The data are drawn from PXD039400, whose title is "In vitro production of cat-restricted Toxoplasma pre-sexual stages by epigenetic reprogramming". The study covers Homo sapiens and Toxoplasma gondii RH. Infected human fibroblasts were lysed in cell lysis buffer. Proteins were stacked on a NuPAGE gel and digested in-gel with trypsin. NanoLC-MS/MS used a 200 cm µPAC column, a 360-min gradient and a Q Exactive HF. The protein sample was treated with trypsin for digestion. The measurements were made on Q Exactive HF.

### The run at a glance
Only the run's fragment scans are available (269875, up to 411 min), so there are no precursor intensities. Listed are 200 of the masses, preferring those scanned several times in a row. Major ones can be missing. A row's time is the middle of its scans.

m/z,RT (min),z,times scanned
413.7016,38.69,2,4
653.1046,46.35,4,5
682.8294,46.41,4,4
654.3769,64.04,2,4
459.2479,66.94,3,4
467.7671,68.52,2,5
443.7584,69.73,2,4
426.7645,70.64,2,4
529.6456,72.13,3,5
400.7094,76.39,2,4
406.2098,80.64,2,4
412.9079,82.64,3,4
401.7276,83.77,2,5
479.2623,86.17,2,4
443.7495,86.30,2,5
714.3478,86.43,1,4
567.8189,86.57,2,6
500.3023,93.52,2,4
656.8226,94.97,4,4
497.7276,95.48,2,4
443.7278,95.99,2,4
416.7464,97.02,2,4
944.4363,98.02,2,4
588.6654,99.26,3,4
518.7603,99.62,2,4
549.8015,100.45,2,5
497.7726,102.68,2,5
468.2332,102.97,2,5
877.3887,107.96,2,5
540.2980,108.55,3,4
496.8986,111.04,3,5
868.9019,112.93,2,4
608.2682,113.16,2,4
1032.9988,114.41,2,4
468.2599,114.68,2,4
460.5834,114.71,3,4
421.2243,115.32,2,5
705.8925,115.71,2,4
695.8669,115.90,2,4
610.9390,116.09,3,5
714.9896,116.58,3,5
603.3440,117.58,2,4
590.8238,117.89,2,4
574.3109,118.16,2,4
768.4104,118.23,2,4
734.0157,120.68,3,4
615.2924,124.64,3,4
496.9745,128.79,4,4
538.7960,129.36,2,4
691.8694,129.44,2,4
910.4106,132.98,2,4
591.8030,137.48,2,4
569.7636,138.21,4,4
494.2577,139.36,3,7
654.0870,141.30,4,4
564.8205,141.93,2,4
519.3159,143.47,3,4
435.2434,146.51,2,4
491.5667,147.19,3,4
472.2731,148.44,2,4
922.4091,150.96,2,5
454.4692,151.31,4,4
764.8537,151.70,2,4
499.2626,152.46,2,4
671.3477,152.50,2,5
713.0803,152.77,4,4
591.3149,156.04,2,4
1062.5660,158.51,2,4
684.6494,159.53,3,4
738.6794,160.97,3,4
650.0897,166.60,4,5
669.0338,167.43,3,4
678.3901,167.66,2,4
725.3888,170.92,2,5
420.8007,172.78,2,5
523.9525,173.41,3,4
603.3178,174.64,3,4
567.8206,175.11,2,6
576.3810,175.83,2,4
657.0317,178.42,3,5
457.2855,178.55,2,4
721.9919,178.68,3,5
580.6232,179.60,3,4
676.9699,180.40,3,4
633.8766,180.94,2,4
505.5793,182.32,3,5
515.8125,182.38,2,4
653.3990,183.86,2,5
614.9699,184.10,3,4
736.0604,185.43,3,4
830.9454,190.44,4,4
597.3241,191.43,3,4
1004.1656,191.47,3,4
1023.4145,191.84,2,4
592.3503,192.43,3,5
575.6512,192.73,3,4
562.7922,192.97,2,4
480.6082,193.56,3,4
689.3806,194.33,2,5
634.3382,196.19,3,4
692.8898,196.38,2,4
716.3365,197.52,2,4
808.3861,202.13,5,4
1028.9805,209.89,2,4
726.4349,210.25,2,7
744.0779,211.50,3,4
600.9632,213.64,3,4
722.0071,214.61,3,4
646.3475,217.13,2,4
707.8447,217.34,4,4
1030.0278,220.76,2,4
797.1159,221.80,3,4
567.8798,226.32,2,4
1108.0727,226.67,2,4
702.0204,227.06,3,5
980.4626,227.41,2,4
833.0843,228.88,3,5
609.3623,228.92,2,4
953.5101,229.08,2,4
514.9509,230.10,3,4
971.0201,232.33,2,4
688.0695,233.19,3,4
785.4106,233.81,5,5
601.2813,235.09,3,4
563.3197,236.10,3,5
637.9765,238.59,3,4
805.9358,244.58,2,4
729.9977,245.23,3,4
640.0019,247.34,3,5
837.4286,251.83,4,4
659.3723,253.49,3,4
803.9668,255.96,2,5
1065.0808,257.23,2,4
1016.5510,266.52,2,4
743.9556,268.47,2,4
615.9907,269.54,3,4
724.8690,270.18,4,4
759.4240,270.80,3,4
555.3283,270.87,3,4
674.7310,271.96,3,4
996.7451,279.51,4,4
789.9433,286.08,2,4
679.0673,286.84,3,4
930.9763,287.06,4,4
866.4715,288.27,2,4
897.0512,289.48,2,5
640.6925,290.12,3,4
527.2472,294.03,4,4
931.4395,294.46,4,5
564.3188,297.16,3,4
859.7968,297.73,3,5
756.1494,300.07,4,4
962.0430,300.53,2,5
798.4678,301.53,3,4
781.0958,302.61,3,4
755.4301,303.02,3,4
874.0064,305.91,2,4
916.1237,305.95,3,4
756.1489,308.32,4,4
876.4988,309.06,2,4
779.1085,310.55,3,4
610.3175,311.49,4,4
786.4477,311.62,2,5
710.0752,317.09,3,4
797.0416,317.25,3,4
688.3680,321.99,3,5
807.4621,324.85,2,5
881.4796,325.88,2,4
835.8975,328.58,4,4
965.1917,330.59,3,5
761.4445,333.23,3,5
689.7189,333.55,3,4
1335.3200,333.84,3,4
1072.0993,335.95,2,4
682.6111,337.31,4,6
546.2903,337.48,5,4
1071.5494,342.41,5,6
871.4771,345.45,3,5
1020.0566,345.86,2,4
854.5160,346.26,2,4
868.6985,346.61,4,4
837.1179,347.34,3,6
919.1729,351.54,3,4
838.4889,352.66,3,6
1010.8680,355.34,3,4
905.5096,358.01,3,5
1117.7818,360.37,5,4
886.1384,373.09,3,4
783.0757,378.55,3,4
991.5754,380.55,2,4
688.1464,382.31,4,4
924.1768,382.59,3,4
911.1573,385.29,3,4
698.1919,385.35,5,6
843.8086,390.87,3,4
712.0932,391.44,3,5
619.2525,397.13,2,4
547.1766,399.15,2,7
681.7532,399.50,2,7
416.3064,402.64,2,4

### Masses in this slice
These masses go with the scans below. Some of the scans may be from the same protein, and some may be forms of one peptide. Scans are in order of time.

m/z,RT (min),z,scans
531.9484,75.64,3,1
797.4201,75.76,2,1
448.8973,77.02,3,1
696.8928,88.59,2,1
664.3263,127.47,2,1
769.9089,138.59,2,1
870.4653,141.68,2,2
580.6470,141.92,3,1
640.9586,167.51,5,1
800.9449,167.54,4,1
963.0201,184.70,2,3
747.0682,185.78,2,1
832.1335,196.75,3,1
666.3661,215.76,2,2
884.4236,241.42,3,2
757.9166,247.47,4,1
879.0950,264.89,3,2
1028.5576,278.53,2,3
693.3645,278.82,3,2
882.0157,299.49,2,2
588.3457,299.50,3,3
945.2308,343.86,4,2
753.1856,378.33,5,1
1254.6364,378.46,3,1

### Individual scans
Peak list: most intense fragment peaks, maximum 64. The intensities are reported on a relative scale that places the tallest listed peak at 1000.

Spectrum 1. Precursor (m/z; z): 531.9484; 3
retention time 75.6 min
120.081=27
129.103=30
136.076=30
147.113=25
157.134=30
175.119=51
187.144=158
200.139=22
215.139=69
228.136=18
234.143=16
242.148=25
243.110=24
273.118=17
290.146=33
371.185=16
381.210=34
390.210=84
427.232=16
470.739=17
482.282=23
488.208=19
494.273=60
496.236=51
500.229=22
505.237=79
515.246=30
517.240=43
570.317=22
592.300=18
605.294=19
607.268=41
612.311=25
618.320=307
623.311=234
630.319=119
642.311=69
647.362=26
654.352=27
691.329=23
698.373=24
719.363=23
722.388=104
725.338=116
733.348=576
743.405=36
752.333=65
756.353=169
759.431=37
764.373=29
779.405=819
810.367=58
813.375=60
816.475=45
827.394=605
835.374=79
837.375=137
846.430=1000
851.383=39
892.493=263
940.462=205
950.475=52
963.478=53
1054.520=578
Peaks accounted for:
ion	m/z
y1	175.119
y4	482.282
y5	642.311
y6	756.353
y7	827.394
y8	940.462
y8++	470.739
y9	1054.520
b3	242.148
b5	427.232
b7	654.352
y7-NH3	810.367
a2	157.134
int GAN	243.110
First choice: LAGANINIANC[+57.0215]HLGR, 99%
Further peaks fit a co-eluting peptide: TLLDIDNTR (2+, m/z 530.79): b2 215.139, y3 390.210, y4 505.237, y5 618.320, y6 733.348, y7 846.430

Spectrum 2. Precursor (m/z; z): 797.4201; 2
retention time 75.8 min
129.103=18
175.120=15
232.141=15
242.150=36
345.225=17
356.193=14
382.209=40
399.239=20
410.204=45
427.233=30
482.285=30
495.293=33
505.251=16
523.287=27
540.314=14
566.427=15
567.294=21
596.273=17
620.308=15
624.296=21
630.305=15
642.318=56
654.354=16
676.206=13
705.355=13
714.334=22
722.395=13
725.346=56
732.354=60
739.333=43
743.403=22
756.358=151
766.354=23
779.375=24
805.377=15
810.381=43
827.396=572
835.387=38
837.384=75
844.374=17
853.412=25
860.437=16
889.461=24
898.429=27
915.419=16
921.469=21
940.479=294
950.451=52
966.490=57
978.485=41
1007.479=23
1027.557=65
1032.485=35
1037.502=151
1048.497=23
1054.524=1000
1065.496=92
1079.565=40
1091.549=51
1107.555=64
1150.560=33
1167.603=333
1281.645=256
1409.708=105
The same neutral mass as scan 1, in a different charge state and at about the same time. Shared peaks include scan 1's b7, y1, y4, y5, y6, y7, y8 and y9.
Peaks accounted for:
ion	m/z
y1	175.120
y2	232.141
y3	345.225
y4	482.285
y5	642.318
y6	756.358
y7	827.396
y8	940.479
y9	1054.524
y10	1167.603
y11	1281.645
y13	1409.708
y13++	705.355
b3	242.150
b5	427.233
b6	540.314
b7	654.354
y6-NH3	739.333
y9-NH3	1037.502
b5-NH3	410.204
b6-NH3	523.287
a5	399.239
int GANI	356.193
First choice: LAGANINIANC[+57.0215]HLGR, 99%

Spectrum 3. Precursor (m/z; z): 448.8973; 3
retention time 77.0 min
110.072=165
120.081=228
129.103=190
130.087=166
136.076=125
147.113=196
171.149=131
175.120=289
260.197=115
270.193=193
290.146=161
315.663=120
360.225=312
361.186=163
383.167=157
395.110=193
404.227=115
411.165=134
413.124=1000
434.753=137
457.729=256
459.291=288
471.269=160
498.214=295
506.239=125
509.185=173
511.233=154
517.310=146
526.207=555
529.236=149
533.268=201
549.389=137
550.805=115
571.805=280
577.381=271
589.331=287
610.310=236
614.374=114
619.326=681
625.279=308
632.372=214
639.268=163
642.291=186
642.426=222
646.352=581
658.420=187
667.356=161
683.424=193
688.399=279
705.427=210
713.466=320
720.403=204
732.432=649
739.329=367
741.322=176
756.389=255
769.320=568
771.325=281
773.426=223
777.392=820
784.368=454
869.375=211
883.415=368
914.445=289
Peaks accounted for:
ion	m/z
y1	147.113
y3	360.225
y4	459.291
y6	720.403
b3	413.124
b4	526.207
b5	625.279
b6	739.329
y1-H2O	129.103
y1-NH3	130.087
y5-NH3	589.331
b3-H2O	395.110
b7-NH3	869.375
a4	498.214
int VNF	361.186
immonium H	110.072
immonium F	120.081
First choice: C[+57.0215]DHIVNFVNVK, 99%

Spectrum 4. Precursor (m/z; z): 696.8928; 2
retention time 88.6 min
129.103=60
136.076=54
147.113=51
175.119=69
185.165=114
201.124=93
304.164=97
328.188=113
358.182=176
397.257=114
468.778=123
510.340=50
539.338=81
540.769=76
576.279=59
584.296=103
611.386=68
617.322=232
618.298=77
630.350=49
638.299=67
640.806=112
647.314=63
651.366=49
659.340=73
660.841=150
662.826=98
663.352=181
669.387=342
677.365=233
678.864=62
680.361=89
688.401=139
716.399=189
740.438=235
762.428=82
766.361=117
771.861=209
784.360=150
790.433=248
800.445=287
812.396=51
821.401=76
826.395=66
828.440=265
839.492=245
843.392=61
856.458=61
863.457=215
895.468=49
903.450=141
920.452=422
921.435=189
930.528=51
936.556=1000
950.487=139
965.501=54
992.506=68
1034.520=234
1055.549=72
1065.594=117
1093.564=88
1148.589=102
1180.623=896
Peaks accounted for:
ion	m/z
y1	147.113
y3	397.257
y4	510.340
y5	611.386
y6	740.438
y7	839.492
y8	936.556
y8++	468.778
y9	1065.594
y10	1180.623
b3	328.188
y1-H2O	129.103
a2	185.165
int PVETLH	677.365
First choice: LVDEPVETLHLK, 99%

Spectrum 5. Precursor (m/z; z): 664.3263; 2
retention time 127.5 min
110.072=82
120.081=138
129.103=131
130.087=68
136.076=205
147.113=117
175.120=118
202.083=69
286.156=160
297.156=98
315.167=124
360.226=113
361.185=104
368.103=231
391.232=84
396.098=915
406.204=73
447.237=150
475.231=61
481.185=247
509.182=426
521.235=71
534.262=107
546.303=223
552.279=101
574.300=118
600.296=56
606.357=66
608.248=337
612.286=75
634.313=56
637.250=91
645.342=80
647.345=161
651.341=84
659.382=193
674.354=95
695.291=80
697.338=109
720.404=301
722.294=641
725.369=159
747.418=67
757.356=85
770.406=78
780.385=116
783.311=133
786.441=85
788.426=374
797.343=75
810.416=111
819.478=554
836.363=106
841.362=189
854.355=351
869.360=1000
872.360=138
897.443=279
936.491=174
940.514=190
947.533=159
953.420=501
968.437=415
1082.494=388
Against scan 3, the neutral mass is about 17.03 Da lighter. The peaks in common include that scan's y1, y3 and y6. Shifted by that mass: scan 3's b3 to 396.098, b4 to 509.182, b5 to 608.248, b6 to 722.294.
Peaks accounted for:
ion	m/z
y1	147.113
y3	360.226
y5	606.357
y6	720.404
y7	819.478
b3	396.098
b4	509.182
b5	608.248
b6	722.294
b7	869.360
b8	968.437
y1-H2O	129.103
y1-NH3	130.087
a3	368.103
a4	481.185
a7	841.362
int VNF	361.185
int NFVN	475.231
immonium H	110.072
immonium F	120.081
First choice: C[+39.9949]DHIVNFVNVK, 70%

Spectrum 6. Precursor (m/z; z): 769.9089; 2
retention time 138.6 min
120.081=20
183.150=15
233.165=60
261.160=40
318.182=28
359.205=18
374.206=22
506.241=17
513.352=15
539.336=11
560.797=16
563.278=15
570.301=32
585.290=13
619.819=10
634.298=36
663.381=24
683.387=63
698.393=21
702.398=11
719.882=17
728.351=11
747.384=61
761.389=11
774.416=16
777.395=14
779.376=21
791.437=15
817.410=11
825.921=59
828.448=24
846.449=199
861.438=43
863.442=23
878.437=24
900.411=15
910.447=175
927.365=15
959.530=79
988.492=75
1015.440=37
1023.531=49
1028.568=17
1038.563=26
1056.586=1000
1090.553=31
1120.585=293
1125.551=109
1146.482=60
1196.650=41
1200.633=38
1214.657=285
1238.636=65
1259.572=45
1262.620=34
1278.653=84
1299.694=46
Peaks accounted for:
ion	m/z
y3	359.205
y4	506.241
y5	634.298
y6	747.384
y7	910.447
y8	1023.531
y9	1120.585
y9++	560.797
y11	1278.653
b2	261.160
b3	318.182
y5-CH4SO	570.301
y6-CH4SO	683.387
y7-CH4SO	846.449
y8-CH4SO	959.530
y9-CH4SO	1056.586
y11-CH4SO	1214.657
b7-H2O	774.416
a2	233.165
precursor-NH3++	761.389
int PIY	374.206
immonium F	120.081
First choice: FLGTPIYLQM[+15.9949]PSR, 99%

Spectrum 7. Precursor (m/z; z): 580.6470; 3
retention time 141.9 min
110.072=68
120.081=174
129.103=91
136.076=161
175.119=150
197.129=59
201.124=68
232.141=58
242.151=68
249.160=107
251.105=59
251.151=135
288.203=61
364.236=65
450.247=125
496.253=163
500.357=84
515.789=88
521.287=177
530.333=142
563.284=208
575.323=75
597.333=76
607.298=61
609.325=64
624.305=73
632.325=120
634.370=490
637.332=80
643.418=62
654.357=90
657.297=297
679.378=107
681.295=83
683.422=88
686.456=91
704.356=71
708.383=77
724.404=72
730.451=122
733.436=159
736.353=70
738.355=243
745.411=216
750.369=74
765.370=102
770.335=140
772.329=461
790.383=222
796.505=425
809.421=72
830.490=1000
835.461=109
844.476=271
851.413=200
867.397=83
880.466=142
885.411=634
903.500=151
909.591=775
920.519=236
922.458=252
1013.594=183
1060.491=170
Peaks accounted for:
ion	m/z
y1	175.119
y2	288.203
y4	530.333
y5	643.418
y6	730.451
y10-NH3++	575.323
b7-H2O	750.369
First choice: EELTTPPQNSILELR, 90%

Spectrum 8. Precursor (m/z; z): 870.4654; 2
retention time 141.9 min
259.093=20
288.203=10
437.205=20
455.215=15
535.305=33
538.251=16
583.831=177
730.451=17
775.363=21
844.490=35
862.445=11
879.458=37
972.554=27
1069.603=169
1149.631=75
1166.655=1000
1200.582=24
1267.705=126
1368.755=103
Peaks accounted for:
ion	m/z
y2	288.203
y6	730.451
y7	844.490
y8	972.554
y9	1069.603
y9++	535.305
y10	1166.655
y10++	583.831
y11	1267.705
y12	1368.755
b2	259.093
y10-NH3	1149.631
b4-H2O	455.215
First choice: EELTTPPQNSILELR, 99%

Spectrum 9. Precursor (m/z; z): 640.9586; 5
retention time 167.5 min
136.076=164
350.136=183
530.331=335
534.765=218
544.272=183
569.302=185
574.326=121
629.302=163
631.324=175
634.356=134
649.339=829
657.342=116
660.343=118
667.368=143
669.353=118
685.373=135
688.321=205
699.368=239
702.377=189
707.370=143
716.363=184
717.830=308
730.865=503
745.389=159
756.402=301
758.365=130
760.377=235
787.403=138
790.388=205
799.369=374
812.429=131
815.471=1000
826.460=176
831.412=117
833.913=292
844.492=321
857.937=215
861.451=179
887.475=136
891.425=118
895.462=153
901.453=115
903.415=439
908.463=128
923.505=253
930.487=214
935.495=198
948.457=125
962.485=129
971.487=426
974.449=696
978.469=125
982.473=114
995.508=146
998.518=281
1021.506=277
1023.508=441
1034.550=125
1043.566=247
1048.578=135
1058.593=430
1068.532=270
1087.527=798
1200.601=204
Peaks accounted for:
ion	m/z
y4	530.331
y7	844.492
y11++	634.356
y18+++	685.373
b6	707.370
b8	935.495
b9	1048.578
b10++	574.326
b12++	667.368
y15-H2O++	861.451
First choice: IAQEHKVELVVSKEELTTPPQNSILELR, 90%

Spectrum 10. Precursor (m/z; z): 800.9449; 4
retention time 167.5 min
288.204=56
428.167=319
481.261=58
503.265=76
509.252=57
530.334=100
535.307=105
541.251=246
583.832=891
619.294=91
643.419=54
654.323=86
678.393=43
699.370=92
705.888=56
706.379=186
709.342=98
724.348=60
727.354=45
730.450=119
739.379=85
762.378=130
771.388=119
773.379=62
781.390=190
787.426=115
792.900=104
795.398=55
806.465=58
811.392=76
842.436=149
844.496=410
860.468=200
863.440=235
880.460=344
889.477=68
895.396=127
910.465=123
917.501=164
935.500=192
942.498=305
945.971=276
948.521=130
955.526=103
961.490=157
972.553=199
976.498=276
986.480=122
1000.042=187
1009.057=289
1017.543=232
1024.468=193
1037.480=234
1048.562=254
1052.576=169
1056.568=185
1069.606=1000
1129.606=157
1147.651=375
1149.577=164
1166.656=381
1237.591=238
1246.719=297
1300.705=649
Same neutral mass as scan 9, at another charge and at about the same time. Recurring here: that scan's b8, y4 and y7.
Peaks accounted for:
ion	m/z
y2	288.204
y4	530.334
y5	643.419
y6	730.450
y7	844.496
y8	972.553
y9	1069.606
y9++	535.307
y10	1166.656
y10++	583.832
b7	806.465
b8	935.500
b10	1147.651
b11	1246.719
b15++	860.468
y8-NH3	955.526
y9-NH3	1052.576
b8-H2O	917.501
b14-NH3++	787.426
b18-H2O++	1009.057
First choice: IAQEHKVELVVSKEELTTPPQNSILELR, 99%

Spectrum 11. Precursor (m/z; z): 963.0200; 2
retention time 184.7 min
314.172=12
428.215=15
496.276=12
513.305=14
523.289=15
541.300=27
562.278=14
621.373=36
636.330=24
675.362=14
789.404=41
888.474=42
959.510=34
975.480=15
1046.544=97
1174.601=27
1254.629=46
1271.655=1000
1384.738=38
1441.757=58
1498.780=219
Peaks accounted for:
ion	m/z
y4	562.278
y5	675.362
y6	789.404
y7	888.474
y8	959.510
y9	1046.544
y10	1174.601
y11	1271.655
y11++	636.330
y12	1384.738
y13	1441.757
y14	1498.780
b3	314.172
b6	541.300
y11-NH3	1254.629
b6-H2O	523.289
a6	513.305
First choice: EALLGGLPQSAVNLQC[+57.0215]VR, 99%

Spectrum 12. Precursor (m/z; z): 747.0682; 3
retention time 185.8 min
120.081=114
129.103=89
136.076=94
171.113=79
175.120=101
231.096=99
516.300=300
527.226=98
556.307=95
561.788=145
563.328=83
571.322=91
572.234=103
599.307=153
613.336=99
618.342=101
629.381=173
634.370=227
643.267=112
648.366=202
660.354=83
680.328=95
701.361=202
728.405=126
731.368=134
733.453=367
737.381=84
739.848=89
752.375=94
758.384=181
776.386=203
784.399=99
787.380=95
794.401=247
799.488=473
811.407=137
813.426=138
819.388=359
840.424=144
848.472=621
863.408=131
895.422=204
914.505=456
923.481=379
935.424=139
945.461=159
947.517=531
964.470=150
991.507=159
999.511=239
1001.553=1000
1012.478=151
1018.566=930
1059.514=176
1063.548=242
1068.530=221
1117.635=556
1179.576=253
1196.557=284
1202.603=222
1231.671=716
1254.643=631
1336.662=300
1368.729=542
Peaks accounted for:
ion	m/z
y1	175.120
y4	563.328
y5	634.370
y7	848.472
y8	947.517
y9	1018.566
y10	1117.635
y11	1231.671
y12	1368.729
y18++	999.511
y20++	1063.548
b2	171.113
b11++	561.788
y9-NH3	1001.553
y15-NH3++	840.424
b16-H2O++	794.401
immonium F	120.081
First choice: IGASTLEAQHNVAVDVALQFR, 99%

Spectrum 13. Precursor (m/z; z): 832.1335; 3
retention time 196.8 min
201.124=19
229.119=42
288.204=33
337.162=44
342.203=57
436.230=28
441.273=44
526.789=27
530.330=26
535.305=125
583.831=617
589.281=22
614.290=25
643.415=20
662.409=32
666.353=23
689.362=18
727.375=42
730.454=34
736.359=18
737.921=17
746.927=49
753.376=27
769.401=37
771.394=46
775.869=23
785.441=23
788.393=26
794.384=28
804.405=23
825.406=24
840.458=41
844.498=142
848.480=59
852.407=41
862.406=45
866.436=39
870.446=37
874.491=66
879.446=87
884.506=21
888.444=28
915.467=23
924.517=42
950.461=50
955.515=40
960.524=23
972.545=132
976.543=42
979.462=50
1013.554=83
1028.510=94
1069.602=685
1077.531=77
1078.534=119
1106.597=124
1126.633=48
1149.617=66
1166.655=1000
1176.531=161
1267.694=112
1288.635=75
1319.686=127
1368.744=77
Relative to scan 10, the neutral mass is about 706.37 Da lighter. Recurring here: scan 10's y5, y6, y7, y8, y9, y9++, y10 and y10++. Moved by the same mass: that scan's b10 to 441.273 (b4 here).
Peaks accounted for:
ion	m/z
y2	288.204
y4	530.330
y5	643.415
y6	730.454
y7	844.498
y8	972.545
y9	1069.602
y9++	535.305
y10	1166.655
y10++	583.831
y11	1267.694
y12	1368.744
b2	229.119
b3	342.203
b4	441.273
b8	884.506
b9	1013.554
b10	1126.633
y8-NH3	955.515
y9-NH3++	526.789
y10-NH3	1149.617
a2	201.124
First choice: VELVVSKEELTTPPQNSILELR, 99%
Further peaks fit a co-eluting peptide: AQHVVDETYKDVEQWTTLSIK (3+, m/z 830.76): b3 337.162, b4 436.230, y6 662.409, y8 976.543, y11 1319.686

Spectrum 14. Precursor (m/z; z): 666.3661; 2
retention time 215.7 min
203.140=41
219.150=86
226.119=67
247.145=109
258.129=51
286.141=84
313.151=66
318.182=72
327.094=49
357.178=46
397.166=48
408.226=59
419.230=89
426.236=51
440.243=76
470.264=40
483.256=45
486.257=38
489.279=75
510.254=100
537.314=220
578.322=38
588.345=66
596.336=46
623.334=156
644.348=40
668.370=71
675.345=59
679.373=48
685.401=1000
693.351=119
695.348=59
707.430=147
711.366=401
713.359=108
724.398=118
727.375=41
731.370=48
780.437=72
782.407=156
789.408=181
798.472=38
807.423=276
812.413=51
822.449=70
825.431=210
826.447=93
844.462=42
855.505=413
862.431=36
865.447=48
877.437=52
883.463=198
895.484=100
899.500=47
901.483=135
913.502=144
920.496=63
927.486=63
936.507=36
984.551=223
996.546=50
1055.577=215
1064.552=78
Peaks accounted for:
ion	m/z
y2	203.140
y9	913.502
b2	247.145
b3	318.182
b4	419.230
b6	644.348
b7	731.370
b8	844.462
b9	901.483
y5-H2O	470.264
y9-H2O	895.484
b7-H2O	713.359
b8-H2O	826.447
b9-H2O	883.463
b10-H2O	996.546
a2	219.150
First choice: VFATPQSLGLDAI, 99%

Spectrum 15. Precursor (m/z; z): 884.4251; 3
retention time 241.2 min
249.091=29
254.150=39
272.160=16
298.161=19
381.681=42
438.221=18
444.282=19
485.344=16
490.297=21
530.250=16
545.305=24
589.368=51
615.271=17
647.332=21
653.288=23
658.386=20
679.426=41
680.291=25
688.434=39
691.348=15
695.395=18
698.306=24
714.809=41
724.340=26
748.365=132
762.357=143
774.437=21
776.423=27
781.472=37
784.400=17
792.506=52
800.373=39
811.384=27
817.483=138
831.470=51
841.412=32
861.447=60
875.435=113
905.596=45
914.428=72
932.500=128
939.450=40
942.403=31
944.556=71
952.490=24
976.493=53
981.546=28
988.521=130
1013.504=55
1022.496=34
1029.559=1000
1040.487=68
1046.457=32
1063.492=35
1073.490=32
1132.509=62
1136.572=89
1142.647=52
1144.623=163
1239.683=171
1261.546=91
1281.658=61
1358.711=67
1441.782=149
Peaks accounted for:
ion	m/z
y4	490.297
y5	589.368
y6	688.434
y7	817.483
y8	932.500
y9	1029.559
y10	1142.647
y12	1358.711
y15++	841.412
y20++	1136.572
b2	249.091
First choice: TM[+15.9949]MGLC[+57.0215]IFHADSEIPDEVVTTIR, 85% / TMM[+15.9949]GLC[+57.0215]IFHADSEIPDEVVTTIR, 10%

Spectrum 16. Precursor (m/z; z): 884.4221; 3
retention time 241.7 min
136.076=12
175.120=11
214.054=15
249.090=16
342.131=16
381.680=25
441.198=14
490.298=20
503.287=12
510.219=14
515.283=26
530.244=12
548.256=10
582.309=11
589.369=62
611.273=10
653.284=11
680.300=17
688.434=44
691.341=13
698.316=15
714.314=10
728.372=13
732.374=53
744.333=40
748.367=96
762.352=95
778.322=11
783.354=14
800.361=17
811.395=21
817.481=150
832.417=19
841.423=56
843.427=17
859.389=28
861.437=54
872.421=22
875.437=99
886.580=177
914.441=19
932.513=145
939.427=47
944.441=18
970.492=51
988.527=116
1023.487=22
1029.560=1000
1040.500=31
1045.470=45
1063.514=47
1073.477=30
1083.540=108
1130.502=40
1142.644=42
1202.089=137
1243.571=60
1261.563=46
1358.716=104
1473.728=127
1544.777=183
Same precursor as scan 15. Shared peaks include scan 15's y5, y6, y7, y8, y9, y10, y12 and y15++.
Peaks accounted for:
ion	m/z
y1	175.120
y4	490.298
y5	589.369
y6	688.434
y7	817.481
y8	932.513
y9	1029.560
y9++	515.283
y10	1142.644
y12	1358.716
y13	1473.728
y14	1544.777
y15++	841.423
y21++	1202.089
b2	249.090
y13-H2O++	728.372
y15-H2O++	832.417
int PDE	342.131
int PDEV	441.198
First choice: TM[+15.9949]MGLC[+57.0215]IFHADSEIPDEVVTTIR, 98%

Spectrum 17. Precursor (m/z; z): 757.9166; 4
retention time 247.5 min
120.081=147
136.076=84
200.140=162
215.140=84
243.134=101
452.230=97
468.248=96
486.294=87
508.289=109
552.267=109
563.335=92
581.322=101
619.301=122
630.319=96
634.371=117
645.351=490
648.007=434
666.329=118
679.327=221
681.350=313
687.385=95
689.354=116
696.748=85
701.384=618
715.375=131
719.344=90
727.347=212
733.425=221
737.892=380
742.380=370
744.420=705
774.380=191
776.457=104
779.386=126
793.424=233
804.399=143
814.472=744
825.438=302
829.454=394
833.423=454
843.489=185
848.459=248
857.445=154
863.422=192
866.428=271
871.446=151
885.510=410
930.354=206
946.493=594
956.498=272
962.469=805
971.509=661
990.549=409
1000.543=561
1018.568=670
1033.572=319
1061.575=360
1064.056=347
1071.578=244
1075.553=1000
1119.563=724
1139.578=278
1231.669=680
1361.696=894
Peaks accounted for:
ion	m/z
y4	563.335
y5	634.371
y6	733.425
y7	848.459
y9	1018.568
y11	1231.669
b18++	956.498
y9-H2O	1000.543
b8-H2O	885.510
b22-H2O++	1139.578
immonium F	120.081
First choice: N[+0.9840]IILTPHIGASTLEAQHNVAVDVALQFR, 40% / NIILTPHIGASTLEAQHN[+0.9840]VAVDVALQFR, 25% / NIILTPHIGASTLEAQ[+0.9840]HNVAVDVALQFR, 10% / NIILTPHIGASTLEAQHNVAVDVALQFR selected as M+1, 10%

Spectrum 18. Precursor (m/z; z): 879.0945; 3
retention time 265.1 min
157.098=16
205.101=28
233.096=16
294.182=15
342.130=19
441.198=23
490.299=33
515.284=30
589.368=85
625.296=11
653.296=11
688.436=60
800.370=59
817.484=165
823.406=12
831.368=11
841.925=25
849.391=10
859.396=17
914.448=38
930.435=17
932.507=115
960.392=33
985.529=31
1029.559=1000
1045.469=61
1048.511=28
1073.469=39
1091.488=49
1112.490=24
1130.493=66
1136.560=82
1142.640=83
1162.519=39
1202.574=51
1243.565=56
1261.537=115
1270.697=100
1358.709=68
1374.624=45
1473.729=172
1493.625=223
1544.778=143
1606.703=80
Relative to scan 16, this peptide measures about 15.98 Da lighter. Recurring here: that scan's y7, y8, y9, y9++, y10, y12, y13 and y14.
Peaks accounted for:
ion	m/z
y4	490.299
y5	589.368
y6	688.436
y7	817.484
y8	932.507
y9	1029.559
y9++	515.284
y10	1142.640
y12	1358.709
y13	1473.729
y14	1544.778
y20++	1136.560
b2	233.096
b9	1091.488
b10	1162.519
b13	1493.625
b14	1606.703
a2	205.101
int PDE	342.130
int PDEV	441.198
First choice: TMMGLC[+57.0215]IFHADSEIPDEVVTTIR, 99%

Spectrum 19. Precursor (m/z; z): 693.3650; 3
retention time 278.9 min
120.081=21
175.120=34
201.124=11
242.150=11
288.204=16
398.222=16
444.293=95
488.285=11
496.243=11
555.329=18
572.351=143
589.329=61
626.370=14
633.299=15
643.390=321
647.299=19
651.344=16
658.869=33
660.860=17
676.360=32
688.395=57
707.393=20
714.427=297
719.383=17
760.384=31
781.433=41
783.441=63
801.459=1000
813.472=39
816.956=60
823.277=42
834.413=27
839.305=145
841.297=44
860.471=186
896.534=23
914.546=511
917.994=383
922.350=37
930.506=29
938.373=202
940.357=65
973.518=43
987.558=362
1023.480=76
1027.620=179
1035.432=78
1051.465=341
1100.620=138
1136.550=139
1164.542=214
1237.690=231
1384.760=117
Peaks accounted for:
ion	m/z
y1	175.120
y2	288.204
y4	444.293
y5	572.351
y6	643.390
y7	714.427
y8	801.459
y9	914.546
y10	1027.620
y15++	781.433
y16++	816.956
y17++	860.471
y18++	917.994
b9	839.305
b10	938.373
b11	1051.465
b12	1164.542
y5-NH3	555.329
y6-NH3	626.370
y8-H2O	783.441
y9-H2O	896.534
a12	1136.550
int LS	201.124
First choice: GSVDSANADVLLLSAAQGVLR + a sodium ion in place of a proton (+21.982 Da) (site open), 90%

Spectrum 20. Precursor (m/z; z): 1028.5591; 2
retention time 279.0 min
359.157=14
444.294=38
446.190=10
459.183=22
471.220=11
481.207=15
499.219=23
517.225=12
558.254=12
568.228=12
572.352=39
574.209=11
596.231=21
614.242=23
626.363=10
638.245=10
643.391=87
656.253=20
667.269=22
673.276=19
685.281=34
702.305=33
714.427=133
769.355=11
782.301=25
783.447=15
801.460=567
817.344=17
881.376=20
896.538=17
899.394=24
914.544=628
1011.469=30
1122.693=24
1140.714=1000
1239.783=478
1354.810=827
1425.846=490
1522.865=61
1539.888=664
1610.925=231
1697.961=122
Against scan 19, this peptide measures about 21.97 Da lighter. Shared peaks include scan 19's y4, y5, y6, y7, y8 and y9.
Peaks accounted for:
ion	m/z
y4	444.294
y5	572.352
y6	643.391
y7	714.427
y8	801.460
y9	914.544
y11	1140.714
y12	1239.783
y13	1354.810
y14	1425.846
y15	1539.888
y16	1610.925
y17	1697.961
b4	359.157
b5	446.190
b6	517.225
b8	702.305
y6-NH3	626.363
y8-H2O	783.447
y9-H2O	896.538
y11-H2O	1122.693
y15-NH3	1522.865
b6-H2O	499.219
b7-NH3	614.242
b8-NH3	685.281
b11-H2O	1011.469
First choice: GSVDSANADVLLLSAAQGVLR, 99%

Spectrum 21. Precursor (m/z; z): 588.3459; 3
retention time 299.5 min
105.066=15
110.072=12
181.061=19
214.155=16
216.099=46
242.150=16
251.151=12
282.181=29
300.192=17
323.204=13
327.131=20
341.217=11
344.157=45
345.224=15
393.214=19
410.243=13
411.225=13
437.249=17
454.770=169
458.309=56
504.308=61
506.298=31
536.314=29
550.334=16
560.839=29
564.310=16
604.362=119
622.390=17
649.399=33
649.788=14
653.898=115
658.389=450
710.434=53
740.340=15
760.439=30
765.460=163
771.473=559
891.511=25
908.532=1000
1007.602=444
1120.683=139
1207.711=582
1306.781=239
Peaks accounted for:
ion	m/z
y3	345.224
y4	458.309
y6	658.389
y7	771.473
y8	908.532
y8++	454.770
y9	1007.602
y9++	504.308
y10	1120.683
y10++	560.839
y11	1207.711
y11++	604.362
y12	1306.781
y12++	653.898
y13++	710.434
b2	216.099
b3	344.157
y8-NH3	891.511
y14-H2O++	765.460
b3-NH3	327.131
int QL-CO	214.155
int QL	242.150
int HL	251.151
int LVS-H2O	282.181
int LVS	300.192
int QLV	341.217
int SLVH	437.249
immonium H	110.072
First choice: SQQLVSLVHLAEILGR, 99%

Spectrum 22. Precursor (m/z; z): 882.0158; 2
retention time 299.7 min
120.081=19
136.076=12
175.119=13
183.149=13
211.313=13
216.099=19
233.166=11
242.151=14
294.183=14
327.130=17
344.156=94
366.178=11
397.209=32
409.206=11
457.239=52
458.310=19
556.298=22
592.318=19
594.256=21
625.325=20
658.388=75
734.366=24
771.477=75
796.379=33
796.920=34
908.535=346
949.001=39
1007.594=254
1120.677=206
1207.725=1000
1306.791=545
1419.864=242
Same neutral mass as scan 21, in a different charge state and at about the same time. The peaks in common include that scan's y4, y6, y7, y8, y9, y10, y11 and y12.
Peaks accounted for:
ion	m/z
y1	175.119
y4	458.310
y6	658.388
y7	771.477
y8	908.535
y9	1007.594
y10	1120.677
y11	1207.725
y12	1306.791
y13	1419.864
b2	216.099
b3	344.156
b4	457.239
b3-NH3	327.130
b6-H2O	625.325
int QL	242.151
First choice: SQQLVSLVHLAEILGR, 99%

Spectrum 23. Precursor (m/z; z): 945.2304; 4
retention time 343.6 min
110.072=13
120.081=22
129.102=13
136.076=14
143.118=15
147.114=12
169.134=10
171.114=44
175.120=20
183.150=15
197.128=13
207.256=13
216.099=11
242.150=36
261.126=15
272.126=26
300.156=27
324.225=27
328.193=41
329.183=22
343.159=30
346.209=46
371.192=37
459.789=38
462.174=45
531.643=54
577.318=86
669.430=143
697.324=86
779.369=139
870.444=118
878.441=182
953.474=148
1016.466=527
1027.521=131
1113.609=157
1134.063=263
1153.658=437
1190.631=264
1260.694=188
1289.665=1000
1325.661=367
Peaks accounted for:
ion	m/z
y1	147.114
y3	346.209
y6	669.430
y10	1113.609
y11	1260.694
y23++	1289.665
b2	171.114
b3	242.150
b4	371.192
b10	1016.466
y1-H2O	129.102
y3-NH3	329.183
a2	143.118
int LM[+15.9949]	261.126
int AEA	272.126
int VAE	300.156
immonium F	120.081
First choice: AVAEALM[+15.9949]ANELAGAALDVFEEEKEFSKDNPLIQAK, 90%

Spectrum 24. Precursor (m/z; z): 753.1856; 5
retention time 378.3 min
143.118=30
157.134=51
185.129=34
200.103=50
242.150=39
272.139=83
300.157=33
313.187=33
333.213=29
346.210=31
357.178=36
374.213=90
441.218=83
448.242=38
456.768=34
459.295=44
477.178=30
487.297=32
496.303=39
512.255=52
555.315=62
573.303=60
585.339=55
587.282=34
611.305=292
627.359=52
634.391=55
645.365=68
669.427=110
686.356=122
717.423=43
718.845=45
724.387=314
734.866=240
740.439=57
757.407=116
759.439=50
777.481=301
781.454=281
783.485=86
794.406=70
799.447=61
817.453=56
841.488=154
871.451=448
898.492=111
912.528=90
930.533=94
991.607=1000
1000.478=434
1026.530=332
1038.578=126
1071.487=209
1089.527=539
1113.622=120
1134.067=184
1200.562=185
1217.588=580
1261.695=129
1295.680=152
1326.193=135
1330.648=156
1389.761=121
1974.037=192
Against scan 23, the neutral mass is about 16.00 Da lighter. Shared peaks include that scan's b3, y3, y6 and y10. Moved by the same mass: scan 23's b10 to 1000.478.
Peaks accounted for:
ion	m/z
y3	346.210
y4	459.295
y6	669.427
y7	783.485
y8	898.492
y10	1113.622
y12	1389.761
y17++	1026.530
b3	242.150
b6	555.315
b7	686.356
b9	871.451
b10	1000.478
a2	143.118
int AGA	200.103
int VAE	300.157
int IQA	313.187
int NEL	357.178
First choice: AVAEALMANELAGAALDVFEEEKEFSKDNPLIQAK, 90%

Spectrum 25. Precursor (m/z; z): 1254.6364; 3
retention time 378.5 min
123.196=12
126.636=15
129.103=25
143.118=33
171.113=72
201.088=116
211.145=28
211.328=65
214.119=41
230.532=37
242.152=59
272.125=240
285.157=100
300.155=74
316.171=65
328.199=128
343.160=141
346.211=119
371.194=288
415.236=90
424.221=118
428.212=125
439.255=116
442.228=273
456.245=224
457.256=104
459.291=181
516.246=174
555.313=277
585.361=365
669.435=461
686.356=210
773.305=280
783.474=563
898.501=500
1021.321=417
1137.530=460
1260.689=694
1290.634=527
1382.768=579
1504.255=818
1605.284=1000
The same neutral mass as scan 24, at another charge and at about the same time. The peaks in common include scan 24's b3, b6, b7, y3, y4, y6, y7 and y8.
Peaks accounted for:
ion	m/z
y3	346.211
y4	459.291
y6	669.435
y7	783.474
y8	898.501
y11	1260.689
b2	171.113
b3	242.152
b4	371.194
b5	442.228
b6	555.313
b7	686.356
y1-H2O	129.103
y3-H2O	328.199
b5-H2O	424.221
a2	143.118
int AEA	272.125
int VAE	300.155
int ALM	316.171
int ANEL	428.212
First choice: AVAEALMANELAGAALDVFEEEKEFSKDNPLIQAK, 90%

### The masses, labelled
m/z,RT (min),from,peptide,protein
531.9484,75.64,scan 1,LAGANINIANC[+57.0215]HLGR,D-3-phosphoglycerate dehydrogenase (B9PNE7)
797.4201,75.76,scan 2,LAGANINIANC[+57.0215]HLGR,D-3-phosphoglycerate dehydrogenase (B9PNE7)
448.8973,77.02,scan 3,C[+57.0215]DHIVNFVNVK,D-3-phosphoglycerate dehydrogenase (B9PNE7)
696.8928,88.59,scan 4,LVDEPVETLHLK,D-3-phosphoglycerate dehydrogenase (B9PNE7)
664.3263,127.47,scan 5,C[+39.9949]DHIVNFVNVK (uncertain),"D-3-phosphoglycerate dehydrogenase (B9PNE7), if the peptide is right"
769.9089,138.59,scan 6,FLGTPIYLQM[+15.9949]PSR,D-3-phosphoglycerate dehydrogenase (B9PNE7)
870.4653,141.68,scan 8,EELTTPPQNSILELR,D-3-phosphoglycerate dehydrogenase (B9PNE7)
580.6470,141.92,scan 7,EELTTPPQNSILELR,D-3-phosphoglycerate dehydrogenase (B9PNE7)
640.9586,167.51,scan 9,IAQEHKVELVVSKEELTTPPQNSILELR,D-3-phosphoglycerate dehydrogenase (B9PNE7)
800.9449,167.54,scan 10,IAQEHKVELVVSKEELTTPPQNSILELR,D-3-phosphoglycerate dehydrogenase (B9PNE7)
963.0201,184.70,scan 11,EALLGGLPQSAVNLQC[+57.0215]VR,D-3-phosphoglycerate dehydrogenase (B9PNE7)
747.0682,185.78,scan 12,IGASTLEAQHNVAVDVALQFR,D-3-phosphoglycerate dehydrogenase (B9PNE7)
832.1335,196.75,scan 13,VELVVSKEELTTPPQNSILELR,D-3-phosphoglycerate dehydrogenase (B9PNE7)
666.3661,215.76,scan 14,VFATPQSLGLDAI,D-3-phosphoglycerate dehydrogenase (B9PNE7)
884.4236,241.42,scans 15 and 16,TM[+15.9949]MGLC[+57.0215]IFHADSEIPDEVVTTIR,D-3-phosphoglycerate dehydrogenase (B9PNE7)
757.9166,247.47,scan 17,N[+0.9840]IILTPHIGASTLEAQHNVAVDVALQFR (modification uncertain),D-3-phosphoglycerate dehydrogenase (B9PNE7)
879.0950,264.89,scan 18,TMMGLC[+57.0215]IFHADSEIPDEVVTTIR,D-3-phosphoglycerate dehydrogenase (B9PNE7)
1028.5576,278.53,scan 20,GSVDSANADVLLLSAAQGVLR,D-3-phosphoglycerate dehydrogenase (B9PNE7)
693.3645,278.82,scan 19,GSVDSANADVLLLSAAQGVLR + a sodium ion in place of a proton (+21.982 Da) (site open),D-3-phosphoglycerate dehydrogenase (B9PNE7)
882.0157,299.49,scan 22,SQQLVSLVHLAEILGR,D-3-phosphoglycerate dehydrogenase (B9PNE7)
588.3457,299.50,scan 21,SQQLVSLVHLAEILGR,D-3-phosphoglycerate dehydrogenase (B9PNE7)
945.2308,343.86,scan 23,AVAEALM[+15.9949]ANELAGAALDVFEEEKEFSKDNPLIQAK,D-3-phosphoglycerate dehydrogenase (B9PNE7)
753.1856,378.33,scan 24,AVAEALMANELAGAALDVFEEEKEFSKDNPLIQAK,D-3-phosphoglycerate dehydrogenase (B9PNE7)
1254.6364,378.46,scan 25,AVAEALMANELAGAALDVFEEEKEFSKDNPLIQAK,D-3-phosphoglycerate dehydrogenase (B9PNE7)

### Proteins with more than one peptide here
- Scans 1, 2, 3, 4, 6, 7, 8, 9, 10, 11, 12, 13, 14, 15, 16, 17, 18, 19, 20, 21, 22, 23, 24 and 25: 15 peptides of D-3-phosphoglycerate dehydrogenase (BN1205_091750, B9PNE7, Toxoplasma gondii). These scans cover residues 252-286, 291-352, 357-368, 371-391, 394-404, 406-433, 458-470, 533-547, 560-582 and 592-604 of its 604 residues. Scan 5 may belong here too.